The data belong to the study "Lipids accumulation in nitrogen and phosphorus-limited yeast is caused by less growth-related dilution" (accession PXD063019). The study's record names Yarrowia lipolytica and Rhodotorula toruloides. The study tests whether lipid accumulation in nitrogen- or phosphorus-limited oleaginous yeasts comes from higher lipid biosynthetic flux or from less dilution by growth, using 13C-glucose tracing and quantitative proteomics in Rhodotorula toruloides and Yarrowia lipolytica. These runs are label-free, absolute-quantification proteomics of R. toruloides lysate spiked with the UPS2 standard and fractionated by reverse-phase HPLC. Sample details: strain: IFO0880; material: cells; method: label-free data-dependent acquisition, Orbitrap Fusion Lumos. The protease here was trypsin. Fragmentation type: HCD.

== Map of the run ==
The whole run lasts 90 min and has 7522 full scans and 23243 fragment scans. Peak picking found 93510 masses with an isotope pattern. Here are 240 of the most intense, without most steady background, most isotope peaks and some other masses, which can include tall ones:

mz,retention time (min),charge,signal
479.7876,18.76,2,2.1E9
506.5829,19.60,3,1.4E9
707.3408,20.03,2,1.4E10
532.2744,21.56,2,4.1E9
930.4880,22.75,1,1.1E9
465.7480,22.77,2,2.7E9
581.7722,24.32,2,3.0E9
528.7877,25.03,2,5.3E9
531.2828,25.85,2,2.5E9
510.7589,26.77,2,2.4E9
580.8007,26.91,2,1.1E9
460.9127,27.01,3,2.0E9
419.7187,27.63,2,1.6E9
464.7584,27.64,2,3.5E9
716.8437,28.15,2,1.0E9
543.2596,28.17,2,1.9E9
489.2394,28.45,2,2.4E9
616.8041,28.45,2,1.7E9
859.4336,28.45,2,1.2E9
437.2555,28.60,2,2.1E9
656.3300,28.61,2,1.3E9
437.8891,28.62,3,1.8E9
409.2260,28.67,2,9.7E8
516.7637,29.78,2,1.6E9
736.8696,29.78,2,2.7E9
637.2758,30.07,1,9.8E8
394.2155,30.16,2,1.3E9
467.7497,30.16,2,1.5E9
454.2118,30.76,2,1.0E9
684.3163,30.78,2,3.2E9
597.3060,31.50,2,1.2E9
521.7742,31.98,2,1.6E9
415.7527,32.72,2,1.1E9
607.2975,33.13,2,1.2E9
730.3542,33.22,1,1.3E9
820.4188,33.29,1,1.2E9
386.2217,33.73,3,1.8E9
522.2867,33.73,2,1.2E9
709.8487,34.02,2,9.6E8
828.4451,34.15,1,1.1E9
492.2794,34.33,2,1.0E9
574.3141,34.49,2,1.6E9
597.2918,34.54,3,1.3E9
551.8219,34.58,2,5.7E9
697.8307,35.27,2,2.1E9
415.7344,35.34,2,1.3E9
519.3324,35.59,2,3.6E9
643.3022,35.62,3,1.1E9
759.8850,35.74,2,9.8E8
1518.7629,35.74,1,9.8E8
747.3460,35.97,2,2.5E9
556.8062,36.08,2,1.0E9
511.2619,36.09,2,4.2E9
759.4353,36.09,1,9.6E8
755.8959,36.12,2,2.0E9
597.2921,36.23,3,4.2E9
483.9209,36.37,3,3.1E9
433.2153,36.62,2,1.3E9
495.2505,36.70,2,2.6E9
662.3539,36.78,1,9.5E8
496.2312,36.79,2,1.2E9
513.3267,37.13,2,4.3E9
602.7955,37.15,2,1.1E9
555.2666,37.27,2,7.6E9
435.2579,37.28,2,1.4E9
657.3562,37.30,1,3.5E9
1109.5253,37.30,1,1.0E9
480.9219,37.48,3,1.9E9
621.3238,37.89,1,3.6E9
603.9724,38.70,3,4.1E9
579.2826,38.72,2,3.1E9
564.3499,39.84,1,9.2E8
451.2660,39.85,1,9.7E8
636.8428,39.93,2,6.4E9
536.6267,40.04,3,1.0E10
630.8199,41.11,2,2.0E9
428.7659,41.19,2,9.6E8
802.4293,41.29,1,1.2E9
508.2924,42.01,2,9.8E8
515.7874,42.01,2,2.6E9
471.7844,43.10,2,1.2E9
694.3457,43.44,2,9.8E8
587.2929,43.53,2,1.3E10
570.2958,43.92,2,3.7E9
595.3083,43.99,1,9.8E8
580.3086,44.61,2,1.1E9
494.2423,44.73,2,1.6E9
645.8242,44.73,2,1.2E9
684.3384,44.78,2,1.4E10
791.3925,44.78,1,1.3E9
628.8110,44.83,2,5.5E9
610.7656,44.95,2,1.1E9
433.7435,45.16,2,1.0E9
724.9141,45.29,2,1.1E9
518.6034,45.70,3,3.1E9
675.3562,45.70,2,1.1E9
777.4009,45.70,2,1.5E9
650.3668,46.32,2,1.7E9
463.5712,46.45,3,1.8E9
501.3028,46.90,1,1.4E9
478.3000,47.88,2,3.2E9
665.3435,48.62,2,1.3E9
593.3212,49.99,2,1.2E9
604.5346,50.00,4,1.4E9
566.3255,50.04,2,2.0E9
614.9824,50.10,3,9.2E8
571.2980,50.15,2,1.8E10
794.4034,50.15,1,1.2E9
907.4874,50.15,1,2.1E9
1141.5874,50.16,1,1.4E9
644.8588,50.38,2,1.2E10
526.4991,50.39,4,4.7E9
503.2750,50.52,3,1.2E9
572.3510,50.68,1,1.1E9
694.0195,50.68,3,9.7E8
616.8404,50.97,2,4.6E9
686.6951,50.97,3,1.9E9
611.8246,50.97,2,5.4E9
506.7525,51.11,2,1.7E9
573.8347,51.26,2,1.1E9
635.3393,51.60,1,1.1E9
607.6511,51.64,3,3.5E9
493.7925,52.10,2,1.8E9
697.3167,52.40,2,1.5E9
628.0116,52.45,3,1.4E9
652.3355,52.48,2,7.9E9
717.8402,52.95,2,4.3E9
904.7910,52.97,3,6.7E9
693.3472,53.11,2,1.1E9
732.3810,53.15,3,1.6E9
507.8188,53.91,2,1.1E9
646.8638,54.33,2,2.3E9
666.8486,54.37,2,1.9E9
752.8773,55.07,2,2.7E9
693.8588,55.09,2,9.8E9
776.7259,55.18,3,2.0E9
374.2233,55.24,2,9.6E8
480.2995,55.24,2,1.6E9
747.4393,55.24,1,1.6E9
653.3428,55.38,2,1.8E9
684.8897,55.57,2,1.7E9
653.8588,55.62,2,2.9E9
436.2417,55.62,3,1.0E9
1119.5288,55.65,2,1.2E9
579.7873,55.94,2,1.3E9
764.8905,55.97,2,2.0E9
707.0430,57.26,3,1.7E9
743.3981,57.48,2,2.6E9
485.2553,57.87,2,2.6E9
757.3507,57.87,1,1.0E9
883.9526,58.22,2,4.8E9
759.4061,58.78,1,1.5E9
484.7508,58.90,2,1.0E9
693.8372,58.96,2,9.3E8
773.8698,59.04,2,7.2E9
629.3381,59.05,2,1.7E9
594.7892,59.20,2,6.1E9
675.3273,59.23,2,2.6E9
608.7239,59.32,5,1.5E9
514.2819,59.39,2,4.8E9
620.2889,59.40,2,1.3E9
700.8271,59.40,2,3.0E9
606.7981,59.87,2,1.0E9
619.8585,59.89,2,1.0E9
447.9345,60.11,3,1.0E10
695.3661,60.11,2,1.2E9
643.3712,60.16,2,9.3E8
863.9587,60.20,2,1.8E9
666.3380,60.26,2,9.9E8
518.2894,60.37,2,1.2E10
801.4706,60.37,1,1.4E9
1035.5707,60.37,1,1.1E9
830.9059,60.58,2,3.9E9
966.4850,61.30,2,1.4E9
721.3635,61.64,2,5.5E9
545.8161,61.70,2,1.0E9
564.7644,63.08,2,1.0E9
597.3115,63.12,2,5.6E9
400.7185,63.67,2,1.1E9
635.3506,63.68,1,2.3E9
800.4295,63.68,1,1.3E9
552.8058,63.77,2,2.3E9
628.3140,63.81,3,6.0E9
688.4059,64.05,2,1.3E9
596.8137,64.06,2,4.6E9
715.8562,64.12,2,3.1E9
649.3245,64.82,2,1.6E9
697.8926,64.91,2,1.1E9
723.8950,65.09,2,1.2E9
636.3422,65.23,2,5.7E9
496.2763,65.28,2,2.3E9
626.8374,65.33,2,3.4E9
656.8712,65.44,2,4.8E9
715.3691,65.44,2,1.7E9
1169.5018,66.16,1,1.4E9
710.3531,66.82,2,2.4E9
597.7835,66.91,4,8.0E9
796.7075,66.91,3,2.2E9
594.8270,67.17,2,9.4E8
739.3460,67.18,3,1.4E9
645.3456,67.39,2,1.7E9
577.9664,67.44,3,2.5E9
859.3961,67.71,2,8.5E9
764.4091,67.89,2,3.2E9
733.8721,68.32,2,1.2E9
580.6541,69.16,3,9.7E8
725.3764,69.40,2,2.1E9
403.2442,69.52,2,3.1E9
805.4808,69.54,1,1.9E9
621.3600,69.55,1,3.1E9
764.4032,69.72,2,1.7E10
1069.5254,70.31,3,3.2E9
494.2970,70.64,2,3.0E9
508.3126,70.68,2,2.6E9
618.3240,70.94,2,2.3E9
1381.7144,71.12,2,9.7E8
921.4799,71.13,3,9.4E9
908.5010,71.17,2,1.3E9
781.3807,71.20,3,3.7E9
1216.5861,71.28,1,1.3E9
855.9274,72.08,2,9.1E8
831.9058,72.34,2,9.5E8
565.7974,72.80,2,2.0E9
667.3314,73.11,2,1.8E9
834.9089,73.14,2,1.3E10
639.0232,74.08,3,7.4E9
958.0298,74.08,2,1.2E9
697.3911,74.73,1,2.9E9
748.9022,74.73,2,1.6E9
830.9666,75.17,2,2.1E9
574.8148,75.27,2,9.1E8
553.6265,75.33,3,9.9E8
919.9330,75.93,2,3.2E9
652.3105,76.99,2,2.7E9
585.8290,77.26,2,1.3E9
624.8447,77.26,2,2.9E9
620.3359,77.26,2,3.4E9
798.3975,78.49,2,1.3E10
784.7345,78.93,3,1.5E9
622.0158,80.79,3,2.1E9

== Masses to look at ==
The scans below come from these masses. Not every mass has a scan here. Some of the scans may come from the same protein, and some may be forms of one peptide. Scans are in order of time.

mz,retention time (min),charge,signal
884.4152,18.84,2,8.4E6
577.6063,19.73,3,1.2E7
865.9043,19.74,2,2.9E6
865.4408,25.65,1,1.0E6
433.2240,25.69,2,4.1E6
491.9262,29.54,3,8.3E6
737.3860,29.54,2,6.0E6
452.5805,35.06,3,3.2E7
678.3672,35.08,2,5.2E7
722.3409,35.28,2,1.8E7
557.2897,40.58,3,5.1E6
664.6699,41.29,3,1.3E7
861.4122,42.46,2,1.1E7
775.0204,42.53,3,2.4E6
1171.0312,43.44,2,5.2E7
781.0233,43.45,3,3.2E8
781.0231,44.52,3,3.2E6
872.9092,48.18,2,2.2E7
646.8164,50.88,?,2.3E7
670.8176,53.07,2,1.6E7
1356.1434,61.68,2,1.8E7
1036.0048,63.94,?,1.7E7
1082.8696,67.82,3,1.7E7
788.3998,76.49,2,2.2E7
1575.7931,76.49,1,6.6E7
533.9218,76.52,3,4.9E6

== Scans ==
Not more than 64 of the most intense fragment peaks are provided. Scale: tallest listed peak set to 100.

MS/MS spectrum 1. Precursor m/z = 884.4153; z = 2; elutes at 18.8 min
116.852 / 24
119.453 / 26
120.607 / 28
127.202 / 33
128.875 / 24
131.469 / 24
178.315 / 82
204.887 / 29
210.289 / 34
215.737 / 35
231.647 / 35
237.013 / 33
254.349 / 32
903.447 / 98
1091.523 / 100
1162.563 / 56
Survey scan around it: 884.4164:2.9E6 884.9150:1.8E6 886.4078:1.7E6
Peptide matches:
1) ATSGSTTASTPDSTPTASK, 0.60
Protein: Proteophosphoglycan ppg4 (FGENESH: predicted gene_17.181, A0A0K3CRV9), if the peptide is right
Fragment annotation: y11 at 1091.523 | y9 at 903.447 | y12 at 1162.563

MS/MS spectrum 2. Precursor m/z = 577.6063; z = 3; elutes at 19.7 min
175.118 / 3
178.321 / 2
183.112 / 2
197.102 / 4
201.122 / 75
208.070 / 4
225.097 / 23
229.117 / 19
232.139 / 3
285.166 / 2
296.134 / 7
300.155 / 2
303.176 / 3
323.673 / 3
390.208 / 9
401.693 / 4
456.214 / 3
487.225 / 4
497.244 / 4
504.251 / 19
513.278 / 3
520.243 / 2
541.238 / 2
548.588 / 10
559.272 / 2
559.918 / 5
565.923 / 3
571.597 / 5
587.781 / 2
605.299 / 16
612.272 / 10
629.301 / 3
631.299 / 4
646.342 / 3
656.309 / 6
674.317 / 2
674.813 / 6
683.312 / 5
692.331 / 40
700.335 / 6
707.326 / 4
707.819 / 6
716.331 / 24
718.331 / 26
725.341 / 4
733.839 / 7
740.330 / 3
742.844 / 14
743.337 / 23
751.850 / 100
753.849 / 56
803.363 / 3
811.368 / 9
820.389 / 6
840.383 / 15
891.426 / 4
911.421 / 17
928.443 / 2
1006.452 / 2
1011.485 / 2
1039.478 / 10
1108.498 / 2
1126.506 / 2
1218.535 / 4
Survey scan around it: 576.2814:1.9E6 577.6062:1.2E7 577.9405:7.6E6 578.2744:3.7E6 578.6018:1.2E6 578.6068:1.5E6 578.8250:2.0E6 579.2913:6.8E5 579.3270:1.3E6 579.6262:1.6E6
Peptide matches:
1) DLAGRPDDAQSTNSAGR, 0.99
Protein: BY PROTMAP: gi|472588587|gb|EMS26059.1| AGC/YANK protein kinase [Rhodosporidium toruloides NP11] gi|647396376|emb|CDR38506.1| RHTO0S03e10264g1_1 [Rhodosporidium toruloides] (FGENESH: predicted gene_1.447, A0A0K3CBR7)
Fragment annotation: y15 2+ at 751.850 | a2 at 201.122 | y7 at 692.331 | y14 2+ at 716.331 | y15-NH3 2+ at 743.337 | b2 at 229.117 | y5 at 504.251 | b9 at 911.421 | y6 at 605.299 | b8 at 840.383 | y15-H2O 2+ at 742.844 | b10 at 1039.478 | y4 at 390.208 | y14-NH3 2+ at 707.819 | y8 at 820.389 | parent-H2O 3+ at 571.597 | y14-H2O 2+ at 707.326 | y8-H2O 2+ at 401.693 | y9 at 891.426 | y12 at 1218.535 | y5-NH3 at 487.225 | y1 at 175.118 | b5 at 513.278 | y3 at 303.176 | y8-NH3 at 803.363 | b9 2+ at 456.214 | y2 at 232.139 | b10 2+ at 520.243 | b3 at 300.155 | b11 at 1126.506 | y10 at 1006.452 | y3-H2O at 285.166 | y7-H2O at 674.317 | a10 at 1011.485 | b11-H2O at 1108.498

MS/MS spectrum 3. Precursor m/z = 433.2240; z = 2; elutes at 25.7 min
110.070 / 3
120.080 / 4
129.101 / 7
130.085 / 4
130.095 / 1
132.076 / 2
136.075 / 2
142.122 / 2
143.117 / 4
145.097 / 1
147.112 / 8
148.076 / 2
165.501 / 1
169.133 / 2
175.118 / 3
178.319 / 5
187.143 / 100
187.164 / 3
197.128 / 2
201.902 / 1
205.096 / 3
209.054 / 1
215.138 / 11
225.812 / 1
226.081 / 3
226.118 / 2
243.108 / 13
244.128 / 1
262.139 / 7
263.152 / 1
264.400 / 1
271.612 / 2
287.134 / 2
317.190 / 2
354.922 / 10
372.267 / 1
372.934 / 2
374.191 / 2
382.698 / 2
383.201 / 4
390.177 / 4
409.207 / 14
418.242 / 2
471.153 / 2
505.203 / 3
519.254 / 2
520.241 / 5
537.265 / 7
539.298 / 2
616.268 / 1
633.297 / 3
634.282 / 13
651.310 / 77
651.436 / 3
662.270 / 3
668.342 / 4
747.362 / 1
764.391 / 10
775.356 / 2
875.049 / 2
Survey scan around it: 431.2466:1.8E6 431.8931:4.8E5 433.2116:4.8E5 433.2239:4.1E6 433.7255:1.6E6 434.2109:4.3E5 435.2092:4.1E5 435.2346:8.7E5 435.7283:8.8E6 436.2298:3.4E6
Peptide matches:
1) TLNQFDK, 0.99
Protein: Transcription initiation factor IIA subunit 2 (FGENESH: predicted gene_10.39, A0A061ADZ3)
Fragment annotation: a2 at 187.143 | y5 at 651.310 | y3 at 409.207 | y5-NH3 at 634.282 | internal-NQ at 243.108 | b2 at 215.138 | y6 at 764.391 | y1 at 147.112 | y4 at 537.265 | y2 at 262.139 | y1-H2O at 129.101 | y4-NH3 at 520.241 | y1-NH3 at 130.085 | imm F at 120.080 | internal-NQF at 390.177 | y5-H2O at 633.297 | internal-NQFD at 505.203 | y4-H2O at 519.254 | y6 2+ at 382.698 | b2-H2O at 197.128 | y2-H2O at 244.128 | y6-NH3 at 747.362

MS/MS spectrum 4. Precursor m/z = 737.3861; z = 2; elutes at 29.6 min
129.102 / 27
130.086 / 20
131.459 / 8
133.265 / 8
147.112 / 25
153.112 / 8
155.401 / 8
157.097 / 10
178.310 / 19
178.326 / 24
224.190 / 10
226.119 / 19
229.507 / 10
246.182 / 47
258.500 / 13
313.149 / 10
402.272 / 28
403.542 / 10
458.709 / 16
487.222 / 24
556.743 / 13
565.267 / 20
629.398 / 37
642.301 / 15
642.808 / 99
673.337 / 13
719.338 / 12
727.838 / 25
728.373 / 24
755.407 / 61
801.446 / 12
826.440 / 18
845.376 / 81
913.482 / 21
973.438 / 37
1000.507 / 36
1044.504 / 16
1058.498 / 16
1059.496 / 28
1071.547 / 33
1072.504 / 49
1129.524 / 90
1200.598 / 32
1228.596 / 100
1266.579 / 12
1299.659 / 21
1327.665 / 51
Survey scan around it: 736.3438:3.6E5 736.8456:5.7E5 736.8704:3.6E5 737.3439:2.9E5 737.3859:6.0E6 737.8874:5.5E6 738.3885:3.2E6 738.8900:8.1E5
Peptide matches:
1) SRENSVGDAGVGVVK, 0.99
Protein: Proteophosphoglycan ppg4 (FGENESH: predicted gene_17.181, A0A0K3CRV9)
Fragment annotation: b13 at 1228.596 | b12 at 1129.524 | b8 at 845.376 | b14 at 1327.665 | b11 at 1072.504 | y2 at 246.182 | b10 at 973.438 | y7 at 629.398 | a13 at 1200.598 | y4 at 402.272 | y1-H2O at 129.102 | y1 at 147.112 | b4 at 487.222 | a14 at 1299.659 | b12 2+ at 565.267 | y1-NH3 at 130.086 | b9 2+ at 458.709 | a11 at 1044.504 | y9 at 801.446
Another precursor seems to contribute: GVSSAASSAPSPAVER (2+, m/z 736.87): b2 at 157.097 | y7 at 755.407 | y8 at 826.440 | y10 at 1000.507 | y11 at 1071.547

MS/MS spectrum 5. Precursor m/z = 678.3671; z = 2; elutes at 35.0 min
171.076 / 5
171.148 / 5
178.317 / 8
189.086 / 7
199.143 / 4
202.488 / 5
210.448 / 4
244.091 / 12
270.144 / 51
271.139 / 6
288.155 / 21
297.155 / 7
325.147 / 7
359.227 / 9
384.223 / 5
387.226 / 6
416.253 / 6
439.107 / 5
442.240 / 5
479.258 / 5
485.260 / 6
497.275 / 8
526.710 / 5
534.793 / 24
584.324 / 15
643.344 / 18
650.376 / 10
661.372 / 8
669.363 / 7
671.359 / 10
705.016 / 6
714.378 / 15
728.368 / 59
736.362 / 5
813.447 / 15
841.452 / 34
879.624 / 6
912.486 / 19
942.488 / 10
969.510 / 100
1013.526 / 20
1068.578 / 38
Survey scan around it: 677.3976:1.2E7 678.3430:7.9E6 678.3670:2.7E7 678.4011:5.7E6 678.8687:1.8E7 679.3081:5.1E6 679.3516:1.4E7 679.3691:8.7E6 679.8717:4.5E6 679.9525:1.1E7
Peptide matches:
1) STVVGAIGSAAHASK, 0.99
Protein: RHTO0S04e09758g1_1 (RHTO0S_04e09758g, A0A061AQ89)
Fragment annotation: y11 at 969.510 | y8 at 728.368 | b3-H2O at 270.144 | y12 at 1068.578 | y9 at 841.452 | y12 2+ at 534.793 | b3 at 288.155 | y10 at 912.486 | a4 at 359.227 | b6-H2O at 497.275 | b2 at 189.086 | parent-H2O 2+ at 669.363 | y11 2+ at 485.260 | b4 at 387.226 | b2-H2O at 171.076 | y4 at 442.240 | internal-VV-CO at 171.148 | internal-VV at 199.143
Another precursor seems to contribute: ENVAEVAPVQGDK (2+, m/z 678.34): b2 at 244.091 | y6 at 643.344 | y7 at 714.378 | y8 at 813.447 | y9 at 942.488 | y10 at 1013.526

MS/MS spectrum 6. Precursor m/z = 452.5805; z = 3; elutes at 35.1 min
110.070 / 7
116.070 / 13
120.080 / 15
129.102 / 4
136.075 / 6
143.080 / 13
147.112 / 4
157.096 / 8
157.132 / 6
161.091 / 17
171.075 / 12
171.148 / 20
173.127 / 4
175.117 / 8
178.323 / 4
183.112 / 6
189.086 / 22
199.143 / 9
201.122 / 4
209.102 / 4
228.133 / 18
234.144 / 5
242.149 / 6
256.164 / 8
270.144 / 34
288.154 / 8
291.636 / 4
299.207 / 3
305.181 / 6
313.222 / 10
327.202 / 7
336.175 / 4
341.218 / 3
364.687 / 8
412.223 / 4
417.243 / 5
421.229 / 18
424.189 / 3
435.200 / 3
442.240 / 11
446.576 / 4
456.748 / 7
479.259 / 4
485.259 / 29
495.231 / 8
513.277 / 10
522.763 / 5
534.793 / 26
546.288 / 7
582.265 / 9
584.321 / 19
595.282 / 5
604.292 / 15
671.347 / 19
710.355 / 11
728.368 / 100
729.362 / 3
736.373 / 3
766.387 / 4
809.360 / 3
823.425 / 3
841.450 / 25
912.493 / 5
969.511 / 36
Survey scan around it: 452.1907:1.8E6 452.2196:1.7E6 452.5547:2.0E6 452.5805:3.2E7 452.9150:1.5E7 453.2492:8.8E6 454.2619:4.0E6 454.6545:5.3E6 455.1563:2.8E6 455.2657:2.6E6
The same neutral mass as scan 5, at another charge and at about the same time. Shared peaks include scan 5's b3, y4, y8, y9, y10, y11, y11 2+ and y12 2+.
Peptide matches:
1) STVVGAIGSAAHASK, 0.99
Protein: RHTO0S04e09758g1_1 (RHTO0S_04e09758g, A0A061AQ89)
Fragment annotation: y8 at 728.368 | y11 at 969.511 | b3-H2O at 270.144 | y11 2+ at 485.259 | y12 2+ at 534.793 | y9 at 841.450 | b2 at 189.086 | internal-VV-CO at 171.148 | y7 at 671.347 | y9 2+ at 421.229 | internal-VGA at 228.133 | a2 at 161.091 | internal-AA at 143.080 | b2-H2O at 171.075 | y8-H2O at 710.355 | y4 at 442.240 | y5 at 513.277 | internal-VV at 199.143 | b3 at 288.154 | internal-VVG at 256.164 | y8 2+ at 364.687 | internal-VG at 157.096 | y10 2+ at 456.748 | imm H at 110.070 | internal-VVGA at 327.202 | y3 at 305.181 | internal-GAI at 242.149 | internal-TV-H2O at 183.112 | y10 at 912.493 | y2 at 234.144 | y7 2+ at 336.175 | internal-TV at 201.122 | y9-H2O 2+ at 412.223 | parent-H2O 3+ at 446.576 | internal-TV-CO at 173.127 | y1 at 147.112 | y1-H2O at 129.102 | internal-AH at 209.102 | internal-VGAI at 341.218

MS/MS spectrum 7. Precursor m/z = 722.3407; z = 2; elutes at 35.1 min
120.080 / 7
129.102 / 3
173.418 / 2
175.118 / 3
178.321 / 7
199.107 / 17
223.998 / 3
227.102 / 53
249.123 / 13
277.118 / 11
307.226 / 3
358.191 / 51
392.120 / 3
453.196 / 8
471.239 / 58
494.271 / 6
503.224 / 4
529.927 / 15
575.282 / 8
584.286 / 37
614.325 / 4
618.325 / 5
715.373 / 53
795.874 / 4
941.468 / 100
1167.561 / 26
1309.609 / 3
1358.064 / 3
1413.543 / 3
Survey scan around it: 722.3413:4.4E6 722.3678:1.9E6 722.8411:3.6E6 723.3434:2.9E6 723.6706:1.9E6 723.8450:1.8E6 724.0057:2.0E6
Peptide matches:
1) FEPEPEPPASSTR, 0.90
Protein: mRNA 3'-end-processing protein (Rt10032_c25g6765, A0A511KQU4)
Fragment annotation: y9 at 941.468 | y9 2+ at 471.239 | internal-EP at 227.102 | y7 at 715.373 | y7 2+ at 358.191 | y11 2+ at 584.286 | y11 at 1167.561 | internal-EP-CO at 199.107 | a2 at 249.123 | b2 at 277.118 | internal-EPEP at 453.196 | y11-H2O 2+ at 575.282 | imm F at 120.080 | y6 at 618.325 | y1 at 175.118

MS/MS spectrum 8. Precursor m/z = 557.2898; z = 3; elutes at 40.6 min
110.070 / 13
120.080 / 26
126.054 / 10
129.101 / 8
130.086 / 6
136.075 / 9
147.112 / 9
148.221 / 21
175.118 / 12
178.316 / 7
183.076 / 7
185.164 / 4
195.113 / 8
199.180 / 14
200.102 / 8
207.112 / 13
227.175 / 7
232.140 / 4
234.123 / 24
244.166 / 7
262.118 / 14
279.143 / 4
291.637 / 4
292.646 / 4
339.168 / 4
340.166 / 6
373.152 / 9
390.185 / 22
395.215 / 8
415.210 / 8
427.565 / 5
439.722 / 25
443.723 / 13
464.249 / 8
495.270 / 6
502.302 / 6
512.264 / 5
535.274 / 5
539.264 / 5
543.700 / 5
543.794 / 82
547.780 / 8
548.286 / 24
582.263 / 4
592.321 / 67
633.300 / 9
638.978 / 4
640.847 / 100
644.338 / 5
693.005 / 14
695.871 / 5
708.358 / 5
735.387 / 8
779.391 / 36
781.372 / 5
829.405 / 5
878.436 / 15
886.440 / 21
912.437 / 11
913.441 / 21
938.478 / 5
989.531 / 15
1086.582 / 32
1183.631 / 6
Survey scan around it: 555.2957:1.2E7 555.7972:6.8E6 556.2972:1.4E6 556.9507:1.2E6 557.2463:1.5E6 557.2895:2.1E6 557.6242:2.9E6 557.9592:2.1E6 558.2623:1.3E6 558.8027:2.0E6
Peptide matches:
1) NFQPPPPIPQNAHGR, 0.99
Protein: mRNA 3'-end-processing protein (Rt10032_c25g6765, A0A511KQU4)
Fragment annotation: y12 2+ at 640.847 | y10 2+ at 543.794 | y11 2+ at 592.321 | y7 at 779.391 | y10 at 1086.582 | imm F at 120.080 | a2 at 234.123 | y9 at 989.531 | b2 at 262.118 | imm H at 110.070 | y1 at 175.118 | b3-NH3 at 373.152 | internal-PP at 195.113 | internal-PPPPI at 502.302 | y9 2+ at 495.270 | y11 at 1183.631 | y10-NH3 2+ at 535.274 | y12 3+ at 427.565 | y2 at 232.140

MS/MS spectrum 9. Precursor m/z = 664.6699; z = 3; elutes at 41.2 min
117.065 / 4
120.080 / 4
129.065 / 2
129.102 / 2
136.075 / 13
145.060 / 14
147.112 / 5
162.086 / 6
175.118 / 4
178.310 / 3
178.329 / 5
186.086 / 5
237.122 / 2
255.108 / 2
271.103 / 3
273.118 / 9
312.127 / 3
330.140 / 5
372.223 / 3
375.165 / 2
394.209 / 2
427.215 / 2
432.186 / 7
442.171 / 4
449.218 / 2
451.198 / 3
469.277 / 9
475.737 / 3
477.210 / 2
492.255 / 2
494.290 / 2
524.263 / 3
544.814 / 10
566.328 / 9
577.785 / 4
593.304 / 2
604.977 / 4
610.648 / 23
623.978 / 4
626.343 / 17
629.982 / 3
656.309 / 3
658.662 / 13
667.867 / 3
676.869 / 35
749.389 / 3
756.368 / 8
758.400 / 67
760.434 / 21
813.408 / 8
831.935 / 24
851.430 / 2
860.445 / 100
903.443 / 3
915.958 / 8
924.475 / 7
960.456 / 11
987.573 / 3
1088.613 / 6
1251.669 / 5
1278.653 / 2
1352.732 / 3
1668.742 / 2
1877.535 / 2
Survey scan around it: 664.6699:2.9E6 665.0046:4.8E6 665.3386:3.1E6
Peptide matches:
1) SGQGFYTYTARPPPPPQK, 0.99
Protein: BY PROTMAP: gi|647398626|emb|CDR42699.1| RHTO0S07e03092g1_1 [Rhodosporidium toruloides] (FGENESH: predicted gene_7.73, A0A0K3CGW7)
Fragment annotation: y15 2+ at 860.445 | y13 2+ at 758.400 | y12 2+ at 676.869 | y14 2+ at 831.935 | y7 at 760.434 | y11 2+ at 626.343 | b2 at 145.060 | parent-H2O 3+ at 658.662 | imm Y at 136.075 | y10 2+ at 544.814 | y4 at 469.277 | y5 at 566.328 | b3 at 273.118 | y16-NH3 2+ at 915.958 | y16 2+ at 924.475 | y10 at 1088.613 | b4 at 330.140 | y1 at 147.112 | internal-GQ at 186.086 | a2 at 117.065 | imm F at 120.080 | y3 at 372.223 | y13-H2O 2+ at 749.389 | y9 at 987.573 | y12 at 1352.732 | b12-H2O 2+ at 656.309 | y12-H2O 2+ at 667.867 | b4-H2O at 312.127 | y9 2+ at 494.290 | b5 at 477.210 | y1-H2O at 129.102 | internal-YTAR at 492.255 | b3-H2O at 255.108

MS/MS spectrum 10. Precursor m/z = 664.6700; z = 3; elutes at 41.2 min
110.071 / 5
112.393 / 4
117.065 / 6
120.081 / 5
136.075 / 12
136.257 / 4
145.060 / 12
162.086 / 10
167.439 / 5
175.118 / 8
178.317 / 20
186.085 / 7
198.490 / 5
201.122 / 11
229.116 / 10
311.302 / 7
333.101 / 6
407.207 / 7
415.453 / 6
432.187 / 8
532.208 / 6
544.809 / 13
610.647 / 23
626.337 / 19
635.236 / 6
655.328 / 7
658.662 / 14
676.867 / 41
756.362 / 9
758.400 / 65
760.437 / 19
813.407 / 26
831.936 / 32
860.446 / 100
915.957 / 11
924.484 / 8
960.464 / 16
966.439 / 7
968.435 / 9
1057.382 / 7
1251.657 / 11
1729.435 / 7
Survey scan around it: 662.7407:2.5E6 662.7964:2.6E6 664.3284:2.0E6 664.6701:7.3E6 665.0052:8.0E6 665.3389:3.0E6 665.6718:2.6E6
Same precursor as scan 9 and at about the same time. Recurring here: that scan's y7, y10 2+, y11 2+, y12 2+, y13 2+, y14 2+, y15 2+ and y16 2+.
Peptide matches:
1) SGQGFYTYTARPPPPPQK, 0.90
Protein: BY PROTMAP: gi|647398626|emb|CDR42699.1| RHTO0S07e03092g1_1 [Rhodosporidium toruloides] (FGENESH: predicted gene_7.73, A0A0K3CGW7)
Fragment annotation: y15 2+ at 860.446 | y13 2+ at 758.400 | y12 2+ at 676.867 | y14 2+ at 831.936 | y11 2+ at 626.337 | y7 at 760.437 | parent-H2O 3+ at 658.662 | y10 2+ at 544.809 | b2 at 145.060 | imm Y at 136.075 | y16-NH3 2+ at 915.957 | y16 2+ at 924.484 | internal-GQ at 186.085 | a2 at 117.065 | imm F at 120.081

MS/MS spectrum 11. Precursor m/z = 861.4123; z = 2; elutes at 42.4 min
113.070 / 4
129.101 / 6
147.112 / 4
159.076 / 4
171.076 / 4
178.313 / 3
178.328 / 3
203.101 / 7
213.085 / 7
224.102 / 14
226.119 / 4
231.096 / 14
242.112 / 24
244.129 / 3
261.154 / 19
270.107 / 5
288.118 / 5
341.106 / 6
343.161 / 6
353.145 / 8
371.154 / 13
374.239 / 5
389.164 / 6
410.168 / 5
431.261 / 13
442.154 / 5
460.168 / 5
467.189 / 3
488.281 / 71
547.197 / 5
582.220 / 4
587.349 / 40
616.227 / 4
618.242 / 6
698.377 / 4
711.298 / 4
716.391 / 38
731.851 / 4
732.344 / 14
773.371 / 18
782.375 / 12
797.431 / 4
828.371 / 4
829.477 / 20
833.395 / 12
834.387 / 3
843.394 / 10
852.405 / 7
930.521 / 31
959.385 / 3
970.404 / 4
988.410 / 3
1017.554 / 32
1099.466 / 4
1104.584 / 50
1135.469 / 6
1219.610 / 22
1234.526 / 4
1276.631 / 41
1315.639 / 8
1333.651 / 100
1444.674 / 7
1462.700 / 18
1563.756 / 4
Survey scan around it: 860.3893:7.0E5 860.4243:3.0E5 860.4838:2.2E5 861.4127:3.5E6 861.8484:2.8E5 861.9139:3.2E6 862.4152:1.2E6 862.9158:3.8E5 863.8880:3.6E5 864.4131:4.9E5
Peptide matches:
1) ASTEGGDSSTLEVGGLNK, 0.99
Protein: Adenine DNA glycosylase (FGENESH: predicted gene_3.528, A0A0K3CG95)
Fragment annotation: y14 at 1333.651 | y5 at 488.281 | y11 at 1104.584 | y13 at 1276.631 | y6 at 587.349 | y7 at 716.391 | y10 at 1017.554 | y9 at 930.521 | b3-H2O at 242.112 | y12 at 1219.610 | y8 at 829.477 | y2 at 261.154 | y16-H2O 2+ at 773.371 | y15 at 1462.700 | internal-TE at 231.096 | y4 at 431.261 | b4-H2O at 371.154 | y16 2+ at 782.375 | y14-H2O at 1315.639 | internal-TE-CO at 203.101 | internal-TE-H2O at 213.085 | parent-H2O 2+ at 852.405 | y15-H2O at 1444.674 | y1-H2O at 129.101 | b4 at 389.164 | b12 at 1135.469 | internal-EVGG at 343.161 | y3 at 374.239 | internal-TEG at 288.118 | internal-TEG-H2O at 270.107 | y1 at 147.112 | y7-H2O at 698.377 | b2 at 159.076 | y16 at 1563.756 | y15 2+ at 731.851 | y2-NH3 at 244.129 | b11-H2O at 988.410

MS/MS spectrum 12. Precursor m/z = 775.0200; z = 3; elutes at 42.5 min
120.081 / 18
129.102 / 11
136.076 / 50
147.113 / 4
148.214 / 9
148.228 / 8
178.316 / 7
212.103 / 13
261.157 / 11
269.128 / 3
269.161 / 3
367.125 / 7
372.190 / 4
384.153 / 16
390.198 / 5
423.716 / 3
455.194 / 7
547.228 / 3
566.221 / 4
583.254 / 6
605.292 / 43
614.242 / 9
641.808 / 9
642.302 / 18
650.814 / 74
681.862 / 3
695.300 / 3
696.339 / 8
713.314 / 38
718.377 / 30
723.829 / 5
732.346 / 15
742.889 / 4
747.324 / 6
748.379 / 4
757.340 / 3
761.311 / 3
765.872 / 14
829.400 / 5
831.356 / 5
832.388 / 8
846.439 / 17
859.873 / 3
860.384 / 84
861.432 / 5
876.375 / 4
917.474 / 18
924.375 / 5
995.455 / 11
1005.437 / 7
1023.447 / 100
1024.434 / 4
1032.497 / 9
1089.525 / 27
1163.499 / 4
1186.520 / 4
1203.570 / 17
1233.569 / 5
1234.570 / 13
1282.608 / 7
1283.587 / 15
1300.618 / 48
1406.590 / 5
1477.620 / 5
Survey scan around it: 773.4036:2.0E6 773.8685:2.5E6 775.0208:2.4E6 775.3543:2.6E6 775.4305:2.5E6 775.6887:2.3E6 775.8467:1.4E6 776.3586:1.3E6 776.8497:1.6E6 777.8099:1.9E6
Peptide matches:
1) KED(-h2o)GSDVFYPNGDAQISQENK, 0.25
2) KEDGSD(-h2o)VFYPNGDAQISQENK, 0.25
3) KEDGS(-h2o)DVFYPNGDAQISQENK, 0.20
4) KE(-h2o)DGSDVFYPNGDAQISQENK, 0.15
These differ only in where the modification sits.
Protein: RHTO0S04e09758g1_1 (RHTO0S_04e09758g, A0A061AQ89)
Fragment annotation (best match): b9 at 1023.447 | b8 at 860.384 | y12 2+ at 650.814 | imm Y at 136.076 | y12 at 1300.618 | y5 at 605.292 | b7 at 713.314 | y6 at 718.377 | y10 at 1089.525 | y12-NH3 2+ at 642.302 | imm F at 120.081 | y8 at 917.474 | y11 at 1203.570 | y7 at 846.439 | internal-PNGD at 384.153 | y12-NH3 at 1283.587 | y13 2+ at 732.346 | internal-PN at 212.103 | y2 at 261.157 | a9 at 995.455 | y1-H2O at 129.102 | y12-H2O 2+ at 641.808 | b6 at 614.242 | y9 at 1032.497 | a8 at 832.388 | y12-H2O at 1282.608 | internal-PNGDA at 455.194 | b9-H2O at 1005.437 | internal-PNGDAQ at 583.254 | y7-NH3 at 829.400 | y3 at 390.198 | b14 at 1477.620 | b13 at 1406.590 | y13-NH3 2+ at 723.829 | y1 at 147.113 | y3-H2O at 372.190 | b7-H2O at 695.300 | y7 2+ at 423.716 | internal-PNG at 269.128

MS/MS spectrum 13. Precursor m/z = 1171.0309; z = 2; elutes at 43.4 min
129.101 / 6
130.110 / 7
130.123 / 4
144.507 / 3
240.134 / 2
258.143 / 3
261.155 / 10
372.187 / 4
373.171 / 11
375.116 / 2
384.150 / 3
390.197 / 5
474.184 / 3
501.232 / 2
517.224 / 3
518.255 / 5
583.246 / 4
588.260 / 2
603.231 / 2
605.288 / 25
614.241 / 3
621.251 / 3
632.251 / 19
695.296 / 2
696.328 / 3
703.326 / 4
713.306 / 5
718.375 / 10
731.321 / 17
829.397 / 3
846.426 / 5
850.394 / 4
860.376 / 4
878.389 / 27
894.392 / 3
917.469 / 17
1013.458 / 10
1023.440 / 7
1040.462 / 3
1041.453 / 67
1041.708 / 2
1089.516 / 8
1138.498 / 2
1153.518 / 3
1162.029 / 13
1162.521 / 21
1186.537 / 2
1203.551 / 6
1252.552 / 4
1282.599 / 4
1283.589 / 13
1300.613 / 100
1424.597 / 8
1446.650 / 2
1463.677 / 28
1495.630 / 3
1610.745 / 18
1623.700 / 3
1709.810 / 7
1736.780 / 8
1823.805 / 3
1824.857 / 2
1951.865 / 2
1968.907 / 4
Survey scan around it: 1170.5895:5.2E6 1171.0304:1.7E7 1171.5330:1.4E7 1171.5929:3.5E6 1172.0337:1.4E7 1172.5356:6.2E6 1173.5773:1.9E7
Peptide matches:
1) KEDGSDVFYPNGDAQISQENK, 0.99
Protein: RHTO0S04e09758g1_1 (RHTO0S_04e09758g, A0A061AQ89)
Fragment annotation: y12 at 1300.613 | b9 at 1041.453 | y13 at 1463.677 | b8 at 878.389 | y5 at 605.288 | parent-NH3 2+ at 1162.521 | b6 at 632.251 | y14 at 1610.745 | b7 at 731.321 | y8 at 917.469 | parent-H2O 2+ at 1162.029 | y12-NH3 at 1283.589 | b3 at 373.171 | y6 at 718.375 | y2 at 261.155 | a9 at 1013.458 | y10 at 1089.516 | b16 at 1736.780 | b13 at 1424.597 | y15 at 1709.810 | b9-H2O at 1023.440 | y11 at 1203.551 | y1-H2O at 129.101 | y3 at 390.197 | b7-H2O at 713.306 | y4 at 518.255 | y7 at 846.426 | y12-H2O at 1282.599 | b11 at 1252.552 | a8 at 850.394 | a7 at 703.326 | b8-H2O at 860.376 | internal-PNGDAQ at 583.246 | y18 at 1968.907 | y3-H2O at 372.187 | b15 at 1623.700 | b6-H2O at 614.241 | b14 at 1495.630 | y7-NH3 at 829.397 | b5 at 517.224 | internal-PNGD at 384.150 | b2 at 258.143 | b17 at 1823.805 | b18 at 1951.865 | y16 at 1824.857 | y5-NH3 at 588.260 | y4-NH3 at 501.232 | y11-NH3 at 1186.537 | b2-H2O at 240.134 | internal-DGSD at 375.116 | y13-NH3 at 1446.650 | b10 at 1138.498

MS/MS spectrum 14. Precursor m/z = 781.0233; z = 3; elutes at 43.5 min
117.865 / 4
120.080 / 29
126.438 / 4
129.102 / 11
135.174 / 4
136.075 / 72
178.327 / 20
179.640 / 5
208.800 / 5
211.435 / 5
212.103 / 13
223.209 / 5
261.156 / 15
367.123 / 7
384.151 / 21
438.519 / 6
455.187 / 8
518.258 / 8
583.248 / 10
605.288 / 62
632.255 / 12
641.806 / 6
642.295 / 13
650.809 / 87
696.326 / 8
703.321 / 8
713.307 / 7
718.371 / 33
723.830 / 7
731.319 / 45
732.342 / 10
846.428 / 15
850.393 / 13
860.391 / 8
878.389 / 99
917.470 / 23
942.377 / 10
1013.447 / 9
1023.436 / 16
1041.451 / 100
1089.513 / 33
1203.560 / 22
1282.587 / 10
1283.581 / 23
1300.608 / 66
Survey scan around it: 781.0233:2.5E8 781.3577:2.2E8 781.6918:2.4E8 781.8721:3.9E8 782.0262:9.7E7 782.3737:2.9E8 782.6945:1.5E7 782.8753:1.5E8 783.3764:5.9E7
Same neutral mass as scan 13, in a different charge state and at about the same time. Shared peaks include that scan's y4, y5, y6, y7, y8, y10, y11 and y12.
Peptide matches:
1) KEDGSDVFYPNGDAQISQENK, 0.99
Protein: RHTO0S04e09758g1_1 (RHTO0S_04e09758g, A0A061AQ89)
Fragment annotation: b9 at 1041.451 | b8 at 878.389 | y12 2+ at 650.809 | imm Y at 136.075 | y12 at 1300.608 | y5 at 605.288 | b7 at 731.319 | y6 at 718.371 | y10 at 1089.513 | imm F at 120.080 | y12-NH3 at 1283.581 | y8 at 917.470 | y11 at 1203.560 | internal-PNGD at 384.151 | b9-H2O at 1023.436 | y7 at 846.428 | y2 at 261.156 | a8 at 850.393 | internal-PN at 212.103 | y12-NH3 2+ at 642.295 | b6 at 632.255 | y1-H2O at 129.102 | internal-PNGDAQ at 583.248 | y13 2+ at 732.342 | y4 at 518.258 | a7 at 703.321 | internal-PNGDA at 455.187 | y13-NH3 2+ at 723.830 | b7-H2O at 713.307 | y12-H2O 2+ at 641.806

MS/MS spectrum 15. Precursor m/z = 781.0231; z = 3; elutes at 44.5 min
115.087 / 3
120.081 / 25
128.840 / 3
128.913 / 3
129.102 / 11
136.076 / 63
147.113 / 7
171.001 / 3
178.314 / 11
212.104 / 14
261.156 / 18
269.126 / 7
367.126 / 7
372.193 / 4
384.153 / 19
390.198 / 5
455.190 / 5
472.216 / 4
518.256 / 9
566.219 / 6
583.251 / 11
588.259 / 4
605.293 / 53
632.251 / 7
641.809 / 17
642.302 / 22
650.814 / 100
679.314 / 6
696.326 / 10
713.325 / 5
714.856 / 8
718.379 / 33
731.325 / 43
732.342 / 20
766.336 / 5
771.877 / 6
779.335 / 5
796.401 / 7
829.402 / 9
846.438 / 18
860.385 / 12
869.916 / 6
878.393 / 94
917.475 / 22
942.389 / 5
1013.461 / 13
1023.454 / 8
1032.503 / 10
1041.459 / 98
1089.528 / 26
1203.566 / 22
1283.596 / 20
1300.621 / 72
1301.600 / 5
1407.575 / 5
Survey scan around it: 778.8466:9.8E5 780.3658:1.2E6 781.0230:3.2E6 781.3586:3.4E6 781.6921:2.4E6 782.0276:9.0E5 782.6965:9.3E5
Same neutral mass as scan 13, in a different charge state. Recurring here: that scan's y4, y5, y6, y7, y8, y10, y11 and y12.
Peptide matches:
1) KEDGSDVFYPNGDAQISQENK, 0.99
Protein: RHTO0S04e09758g1_1 (RHTO0S_04e09758g, A0A061AQ89)
Fragment annotation: y12 2+ at 650.814 | b9 at 1041.459 | b8 at 878.393 | y12 at 1300.621 | imm Y at 136.076 | y5 at 605.293 | b7 at 731.325 | y6 at 718.379 | y10 at 1089.528 | imm F at 120.081 | y12-NH3 2+ at 642.302 | y11 at 1203.566 | y8 at 917.475 | y12-NH3 at 1283.596 | y13 2+ at 732.342 | internal-PNGD at 384.153 | y2 at 261.156 | y7 at 846.438 | y12-H2O 2+ at 641.809 | internal-PN at 212.104 | a9 at 1013.461 | b8-H2O at 860.385 | internal-PNGDAQ at 583.251 | y1-H2O at 129.102 | y9 at 1032.503 | y7-NH3 at 829.402 | y4 at 518.256 | b9-H2O at 1023.454 | internal-PNG at 269.126 | b6 at 632.251 | y1 at 147.113 | y3 at 390.198 | internal-PNGDA at 455.190 | b13-NH3 at 1407.575 | y3-H2O at 372.193 | y5-NH3 at 588.259

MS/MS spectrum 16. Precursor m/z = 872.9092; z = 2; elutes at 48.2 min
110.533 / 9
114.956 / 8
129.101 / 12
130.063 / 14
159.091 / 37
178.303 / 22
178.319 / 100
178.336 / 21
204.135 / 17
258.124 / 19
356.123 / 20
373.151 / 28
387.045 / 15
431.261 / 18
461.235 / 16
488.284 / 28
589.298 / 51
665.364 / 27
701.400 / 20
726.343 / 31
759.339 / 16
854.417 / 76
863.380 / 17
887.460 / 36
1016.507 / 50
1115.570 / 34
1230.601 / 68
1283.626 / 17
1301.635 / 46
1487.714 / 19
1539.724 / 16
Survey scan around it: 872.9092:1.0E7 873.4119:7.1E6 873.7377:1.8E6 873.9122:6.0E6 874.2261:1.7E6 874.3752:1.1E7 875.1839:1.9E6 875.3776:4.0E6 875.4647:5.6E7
Peptide matches:
1) WADAADVEGENVGGAVGK, 0.99
Protein: Adenine DNA glycosylase (FGENESH: predicted gene_3.528, A0A0K3CG95)
Fragment annotation: y13 at 1230.601 | y11 at 1016.507 | y14 at 1301.635 | imm W at 159.091 | y10 at 887.460 | y12 at 1115.570 | y6 at 488.284 | b3 at 373.151 | y8 at 701.400 | b2 at 258.124 | y5 at 431.261 | y2 at 204.135 | y14-H2O at 1283.626 | y1-H2O at 129.101

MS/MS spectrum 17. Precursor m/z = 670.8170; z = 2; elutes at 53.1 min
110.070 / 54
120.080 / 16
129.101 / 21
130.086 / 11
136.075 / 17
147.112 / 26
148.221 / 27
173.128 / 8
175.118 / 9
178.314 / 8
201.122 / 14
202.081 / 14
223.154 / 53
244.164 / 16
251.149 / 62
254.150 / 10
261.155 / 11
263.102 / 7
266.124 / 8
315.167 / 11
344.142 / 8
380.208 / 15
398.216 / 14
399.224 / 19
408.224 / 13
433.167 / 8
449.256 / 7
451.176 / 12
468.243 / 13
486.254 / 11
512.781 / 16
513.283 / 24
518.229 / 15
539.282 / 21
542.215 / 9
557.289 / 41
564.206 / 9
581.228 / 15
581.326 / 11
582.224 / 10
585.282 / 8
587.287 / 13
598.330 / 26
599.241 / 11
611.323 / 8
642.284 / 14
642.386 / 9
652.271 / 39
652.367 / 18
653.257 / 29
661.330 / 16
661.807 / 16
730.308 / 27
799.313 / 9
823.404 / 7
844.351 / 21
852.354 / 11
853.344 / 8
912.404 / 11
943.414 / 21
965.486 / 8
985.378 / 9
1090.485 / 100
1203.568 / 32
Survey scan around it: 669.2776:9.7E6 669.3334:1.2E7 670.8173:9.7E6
Peptide matches: not identified

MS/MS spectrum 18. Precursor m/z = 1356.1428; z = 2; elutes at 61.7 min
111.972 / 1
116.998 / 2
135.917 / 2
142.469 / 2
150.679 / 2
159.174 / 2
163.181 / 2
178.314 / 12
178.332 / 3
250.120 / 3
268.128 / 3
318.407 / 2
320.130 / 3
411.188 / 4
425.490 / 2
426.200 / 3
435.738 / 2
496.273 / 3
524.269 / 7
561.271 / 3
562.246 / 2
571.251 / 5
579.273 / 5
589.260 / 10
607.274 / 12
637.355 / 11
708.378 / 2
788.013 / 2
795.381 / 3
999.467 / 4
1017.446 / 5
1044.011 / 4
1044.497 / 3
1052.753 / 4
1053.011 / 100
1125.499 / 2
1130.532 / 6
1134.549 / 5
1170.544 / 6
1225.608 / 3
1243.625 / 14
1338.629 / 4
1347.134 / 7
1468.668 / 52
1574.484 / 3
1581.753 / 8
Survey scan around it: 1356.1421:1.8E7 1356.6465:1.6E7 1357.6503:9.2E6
Peptide matches:
1) APTSSYPPSEILPSNGNGFSTTETTR, 0.90
Protein: MFS monocarboxylate transporter (FGENESH: predicted gene_9.60, A0A0K3CIU9)
Fragment annotation: y20 2+ at 1053.011 | y14 at 1468.668 | b12 at 1243.625 | b6 at 607.274 | internal-PPSEIL at 637.355 | b6-H2O at 589.260 | y15 at 1581.753 | internal-PPSEI at 524.269 | parent-H2O 2+ at 1347.134 | b11 at 1130.532 | y11 at 1170.544 | b10 at 1017.446 | y21 2+ at 1134.549 | y9 at 999.467 | y20-H2O 2+ at 1044.011 | internal-PPSE at 411.188 | b5-H2O at 426.200 | b12-H2O at 1225.608 | y7 at 795.381 | y20-NH3 2+ at 1044.497

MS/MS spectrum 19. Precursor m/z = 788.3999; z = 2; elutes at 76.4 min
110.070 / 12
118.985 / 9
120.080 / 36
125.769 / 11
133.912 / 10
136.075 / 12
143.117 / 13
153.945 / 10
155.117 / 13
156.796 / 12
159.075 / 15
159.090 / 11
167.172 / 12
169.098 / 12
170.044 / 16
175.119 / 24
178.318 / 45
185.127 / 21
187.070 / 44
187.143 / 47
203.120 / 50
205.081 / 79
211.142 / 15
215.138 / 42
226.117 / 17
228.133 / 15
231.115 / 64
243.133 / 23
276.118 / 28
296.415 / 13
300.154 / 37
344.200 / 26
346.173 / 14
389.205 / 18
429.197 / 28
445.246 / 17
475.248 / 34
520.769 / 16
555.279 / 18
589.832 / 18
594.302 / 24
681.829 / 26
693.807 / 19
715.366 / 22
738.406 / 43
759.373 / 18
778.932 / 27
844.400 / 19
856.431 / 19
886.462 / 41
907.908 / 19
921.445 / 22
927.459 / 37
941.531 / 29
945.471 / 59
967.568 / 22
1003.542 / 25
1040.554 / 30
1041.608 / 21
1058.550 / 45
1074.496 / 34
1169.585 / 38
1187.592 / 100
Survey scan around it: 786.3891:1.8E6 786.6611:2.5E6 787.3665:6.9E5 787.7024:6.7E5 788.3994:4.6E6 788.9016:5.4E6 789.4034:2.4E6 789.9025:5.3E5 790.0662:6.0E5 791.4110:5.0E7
Peptide matches:
1) VMLTSTSGPAIELADA, 0.99
Protein: Ribosomal protein (AAT19DRAFT_14200, A0A2T0AAZ1)
Fragment annotation: b12 at 1187.592 | y2 at 205.081 | b2 at 231.115 | b10 at 945.471 | a2 at 203.120 | b11 at 1058.550 | y2-H2O at 187.070 | b12-H2O at 1169.585 | b10-H2O at 927.459 | internal-LAD at 300.154 | y3 at 276.118 | internal-ELAD at 429.197 | b3 at 344.200 | y9 at 856.431 | b8-H2O at 759.373 | y4 at 389.205 | b4 at 445.246 | internal-GPA at 226.117

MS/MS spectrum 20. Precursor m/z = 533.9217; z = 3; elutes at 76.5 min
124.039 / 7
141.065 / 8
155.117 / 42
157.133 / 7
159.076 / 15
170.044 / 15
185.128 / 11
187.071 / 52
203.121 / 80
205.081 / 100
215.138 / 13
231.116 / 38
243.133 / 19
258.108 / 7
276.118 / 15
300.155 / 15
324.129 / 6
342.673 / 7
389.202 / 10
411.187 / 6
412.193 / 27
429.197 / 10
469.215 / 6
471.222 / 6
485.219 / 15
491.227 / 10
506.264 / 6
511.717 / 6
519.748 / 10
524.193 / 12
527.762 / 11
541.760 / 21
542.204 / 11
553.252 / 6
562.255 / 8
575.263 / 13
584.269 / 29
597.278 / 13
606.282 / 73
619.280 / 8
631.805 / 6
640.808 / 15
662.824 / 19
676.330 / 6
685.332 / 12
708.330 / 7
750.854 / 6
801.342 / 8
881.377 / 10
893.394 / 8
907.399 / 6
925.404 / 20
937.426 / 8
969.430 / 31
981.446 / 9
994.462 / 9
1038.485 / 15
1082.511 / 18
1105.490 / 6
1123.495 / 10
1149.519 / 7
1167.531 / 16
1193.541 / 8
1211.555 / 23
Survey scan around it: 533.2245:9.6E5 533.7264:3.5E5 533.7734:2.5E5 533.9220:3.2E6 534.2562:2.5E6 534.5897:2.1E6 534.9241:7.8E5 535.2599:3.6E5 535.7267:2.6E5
Peptide matches: unknown

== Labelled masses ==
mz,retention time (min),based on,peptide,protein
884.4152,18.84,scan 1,ATSGSTTASTPDSTPTASK (uncertain),"Proteophosphoglycan ppg4 (A0A0K3CRV9), if the peptide is right"
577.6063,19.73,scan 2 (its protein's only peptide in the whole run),DLAGRPDDAQSTNSAGR,BY PROTMAP: gi|472588587|gb|EMS26059.1| AGC/YANK protein kinase [Rhodosporidium toruloides NP11] gi|647396376|emb|CDR38506.1| RHTO0S03e10264g1_1 [Rhodosporidium toruloides] (A0A0K3CBR7) (rests on one peptide)
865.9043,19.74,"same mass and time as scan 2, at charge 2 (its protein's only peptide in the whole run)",DLAGRPDDAQSTNSAGR,BY PROTMAP: gi|472588587|gb|EMS26059.1| AGC/YANK protein kinase [Rhodosporidium toruloides NP11] gi|647396376|emb|CDR38506.1| RHTO0S03e10264g1_1 [Rhodosporidium toruloides] (A0A0K3CBR7) (rests on one peptide)
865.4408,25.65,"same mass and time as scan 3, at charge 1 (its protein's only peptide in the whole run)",TLNQFDK,Transcription initiation factor IIA subunit 2 (A0A061ADZ3) (rests on one peptide)
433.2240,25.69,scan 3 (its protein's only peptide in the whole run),TLNQFDK,Transcription initiation factor IIA subunit 2 (A0A061ADZ3) (rests on one peptide)
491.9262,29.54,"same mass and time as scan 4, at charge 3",SRENSVGDAGVGVVK,Proteophosphoglycan ppg4 (A0A0K3CRV9)
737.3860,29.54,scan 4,SRENSVGDAGVGVVK,Proteophosphoglycan ppg4 (A0A0K3CRV9)
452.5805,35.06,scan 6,STVVGAIGSAAHASK,RHTO0S04e09758g1_1 (A0A061AQ89)
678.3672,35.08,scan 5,STVVGAIGSAAHASK,RHTO0S04e09758g1_1 (A0A061AQ89)
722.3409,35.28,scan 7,FEPEPEPPASSTR,mRNA 3'-end-processing protein (A0A511KQU4)
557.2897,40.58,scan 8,NFQPPPPIPQNAHGR,mRNA 3'-end-processing protein (A0A511KQU4)
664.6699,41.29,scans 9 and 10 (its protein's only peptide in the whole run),SGQGFYTYTARPPPPPQK,BY PROTMAP: gi|647398626|emb|CDR42699.1| RHTO0S07e03092g1_1 [Rhodosporidium toruloides] (A0A0K3CGW7) (rests on one peptide)
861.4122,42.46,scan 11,ASTEGGDSSTLEVGGLNK,Adenine DNA glycosylase (A0A0K3CG95)
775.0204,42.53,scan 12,KED(-h2o)GSDVFYPNGDAQISQENK (site uncertain),RHTO0S04e09758g1_1 (A0A061AQ89)
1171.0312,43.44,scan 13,KEDGSDVFYPNGDAQISQENK,RHTO0S04e09758g1_1 (A0A061AQ89)
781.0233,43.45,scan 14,KEDGSDVFYPNGDAQISQENK,RHTO0S04e09758g1_1 (A0A061AQ89)
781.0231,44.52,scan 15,KEDGSDVFYPNGDAQISQENK,RHTO0S04e09758g1_1 (A0A061AQ89)
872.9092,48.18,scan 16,WADAADVEGENVGGAVGK,Adenine DNA glycosylase (A0A0K3CG95)
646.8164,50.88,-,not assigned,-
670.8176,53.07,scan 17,not assigned,-
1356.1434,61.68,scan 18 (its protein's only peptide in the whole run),APTSSYPPSEILPSNGNGFSTTETTR,MFS monocarboxylate transporter (A0A0K3CIU9) (rests on one peptide)
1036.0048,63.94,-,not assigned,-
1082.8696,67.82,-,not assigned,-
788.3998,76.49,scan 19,VMLTSTSGPAIELADA,Ribosomal protein (A0A2T0AAZ1)
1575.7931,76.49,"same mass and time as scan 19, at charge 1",VMLTSTSGPAIELADA,Ribosomal protein (A0A2T0AAZ1)
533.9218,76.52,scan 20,not assigned,-

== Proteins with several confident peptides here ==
- Scans 5, 6, 12, 13, 14 and 15: 2 peptides of RHTO0S04e09758g1_1 (RHTO0S_04e09758g, A0A061AQ89). These scans cover residues 495-509 and 1048-1068 of its 1096 residues.
- Scans 7 and 8: 2 peptides of mRNA 3'-end-processing protein (Rt10032_c25g6765, A0A511KQU4). These scans cover residues 65-79 and 184-196 of its 313 residues.
- Scans 11 and 16: 2 peptides of Adenine DNA glycosylase (FGENESH: predicted gene_3.528, A0A0K3CG95). These scans cover residues 279-296 and 543-560 of its 666 residues.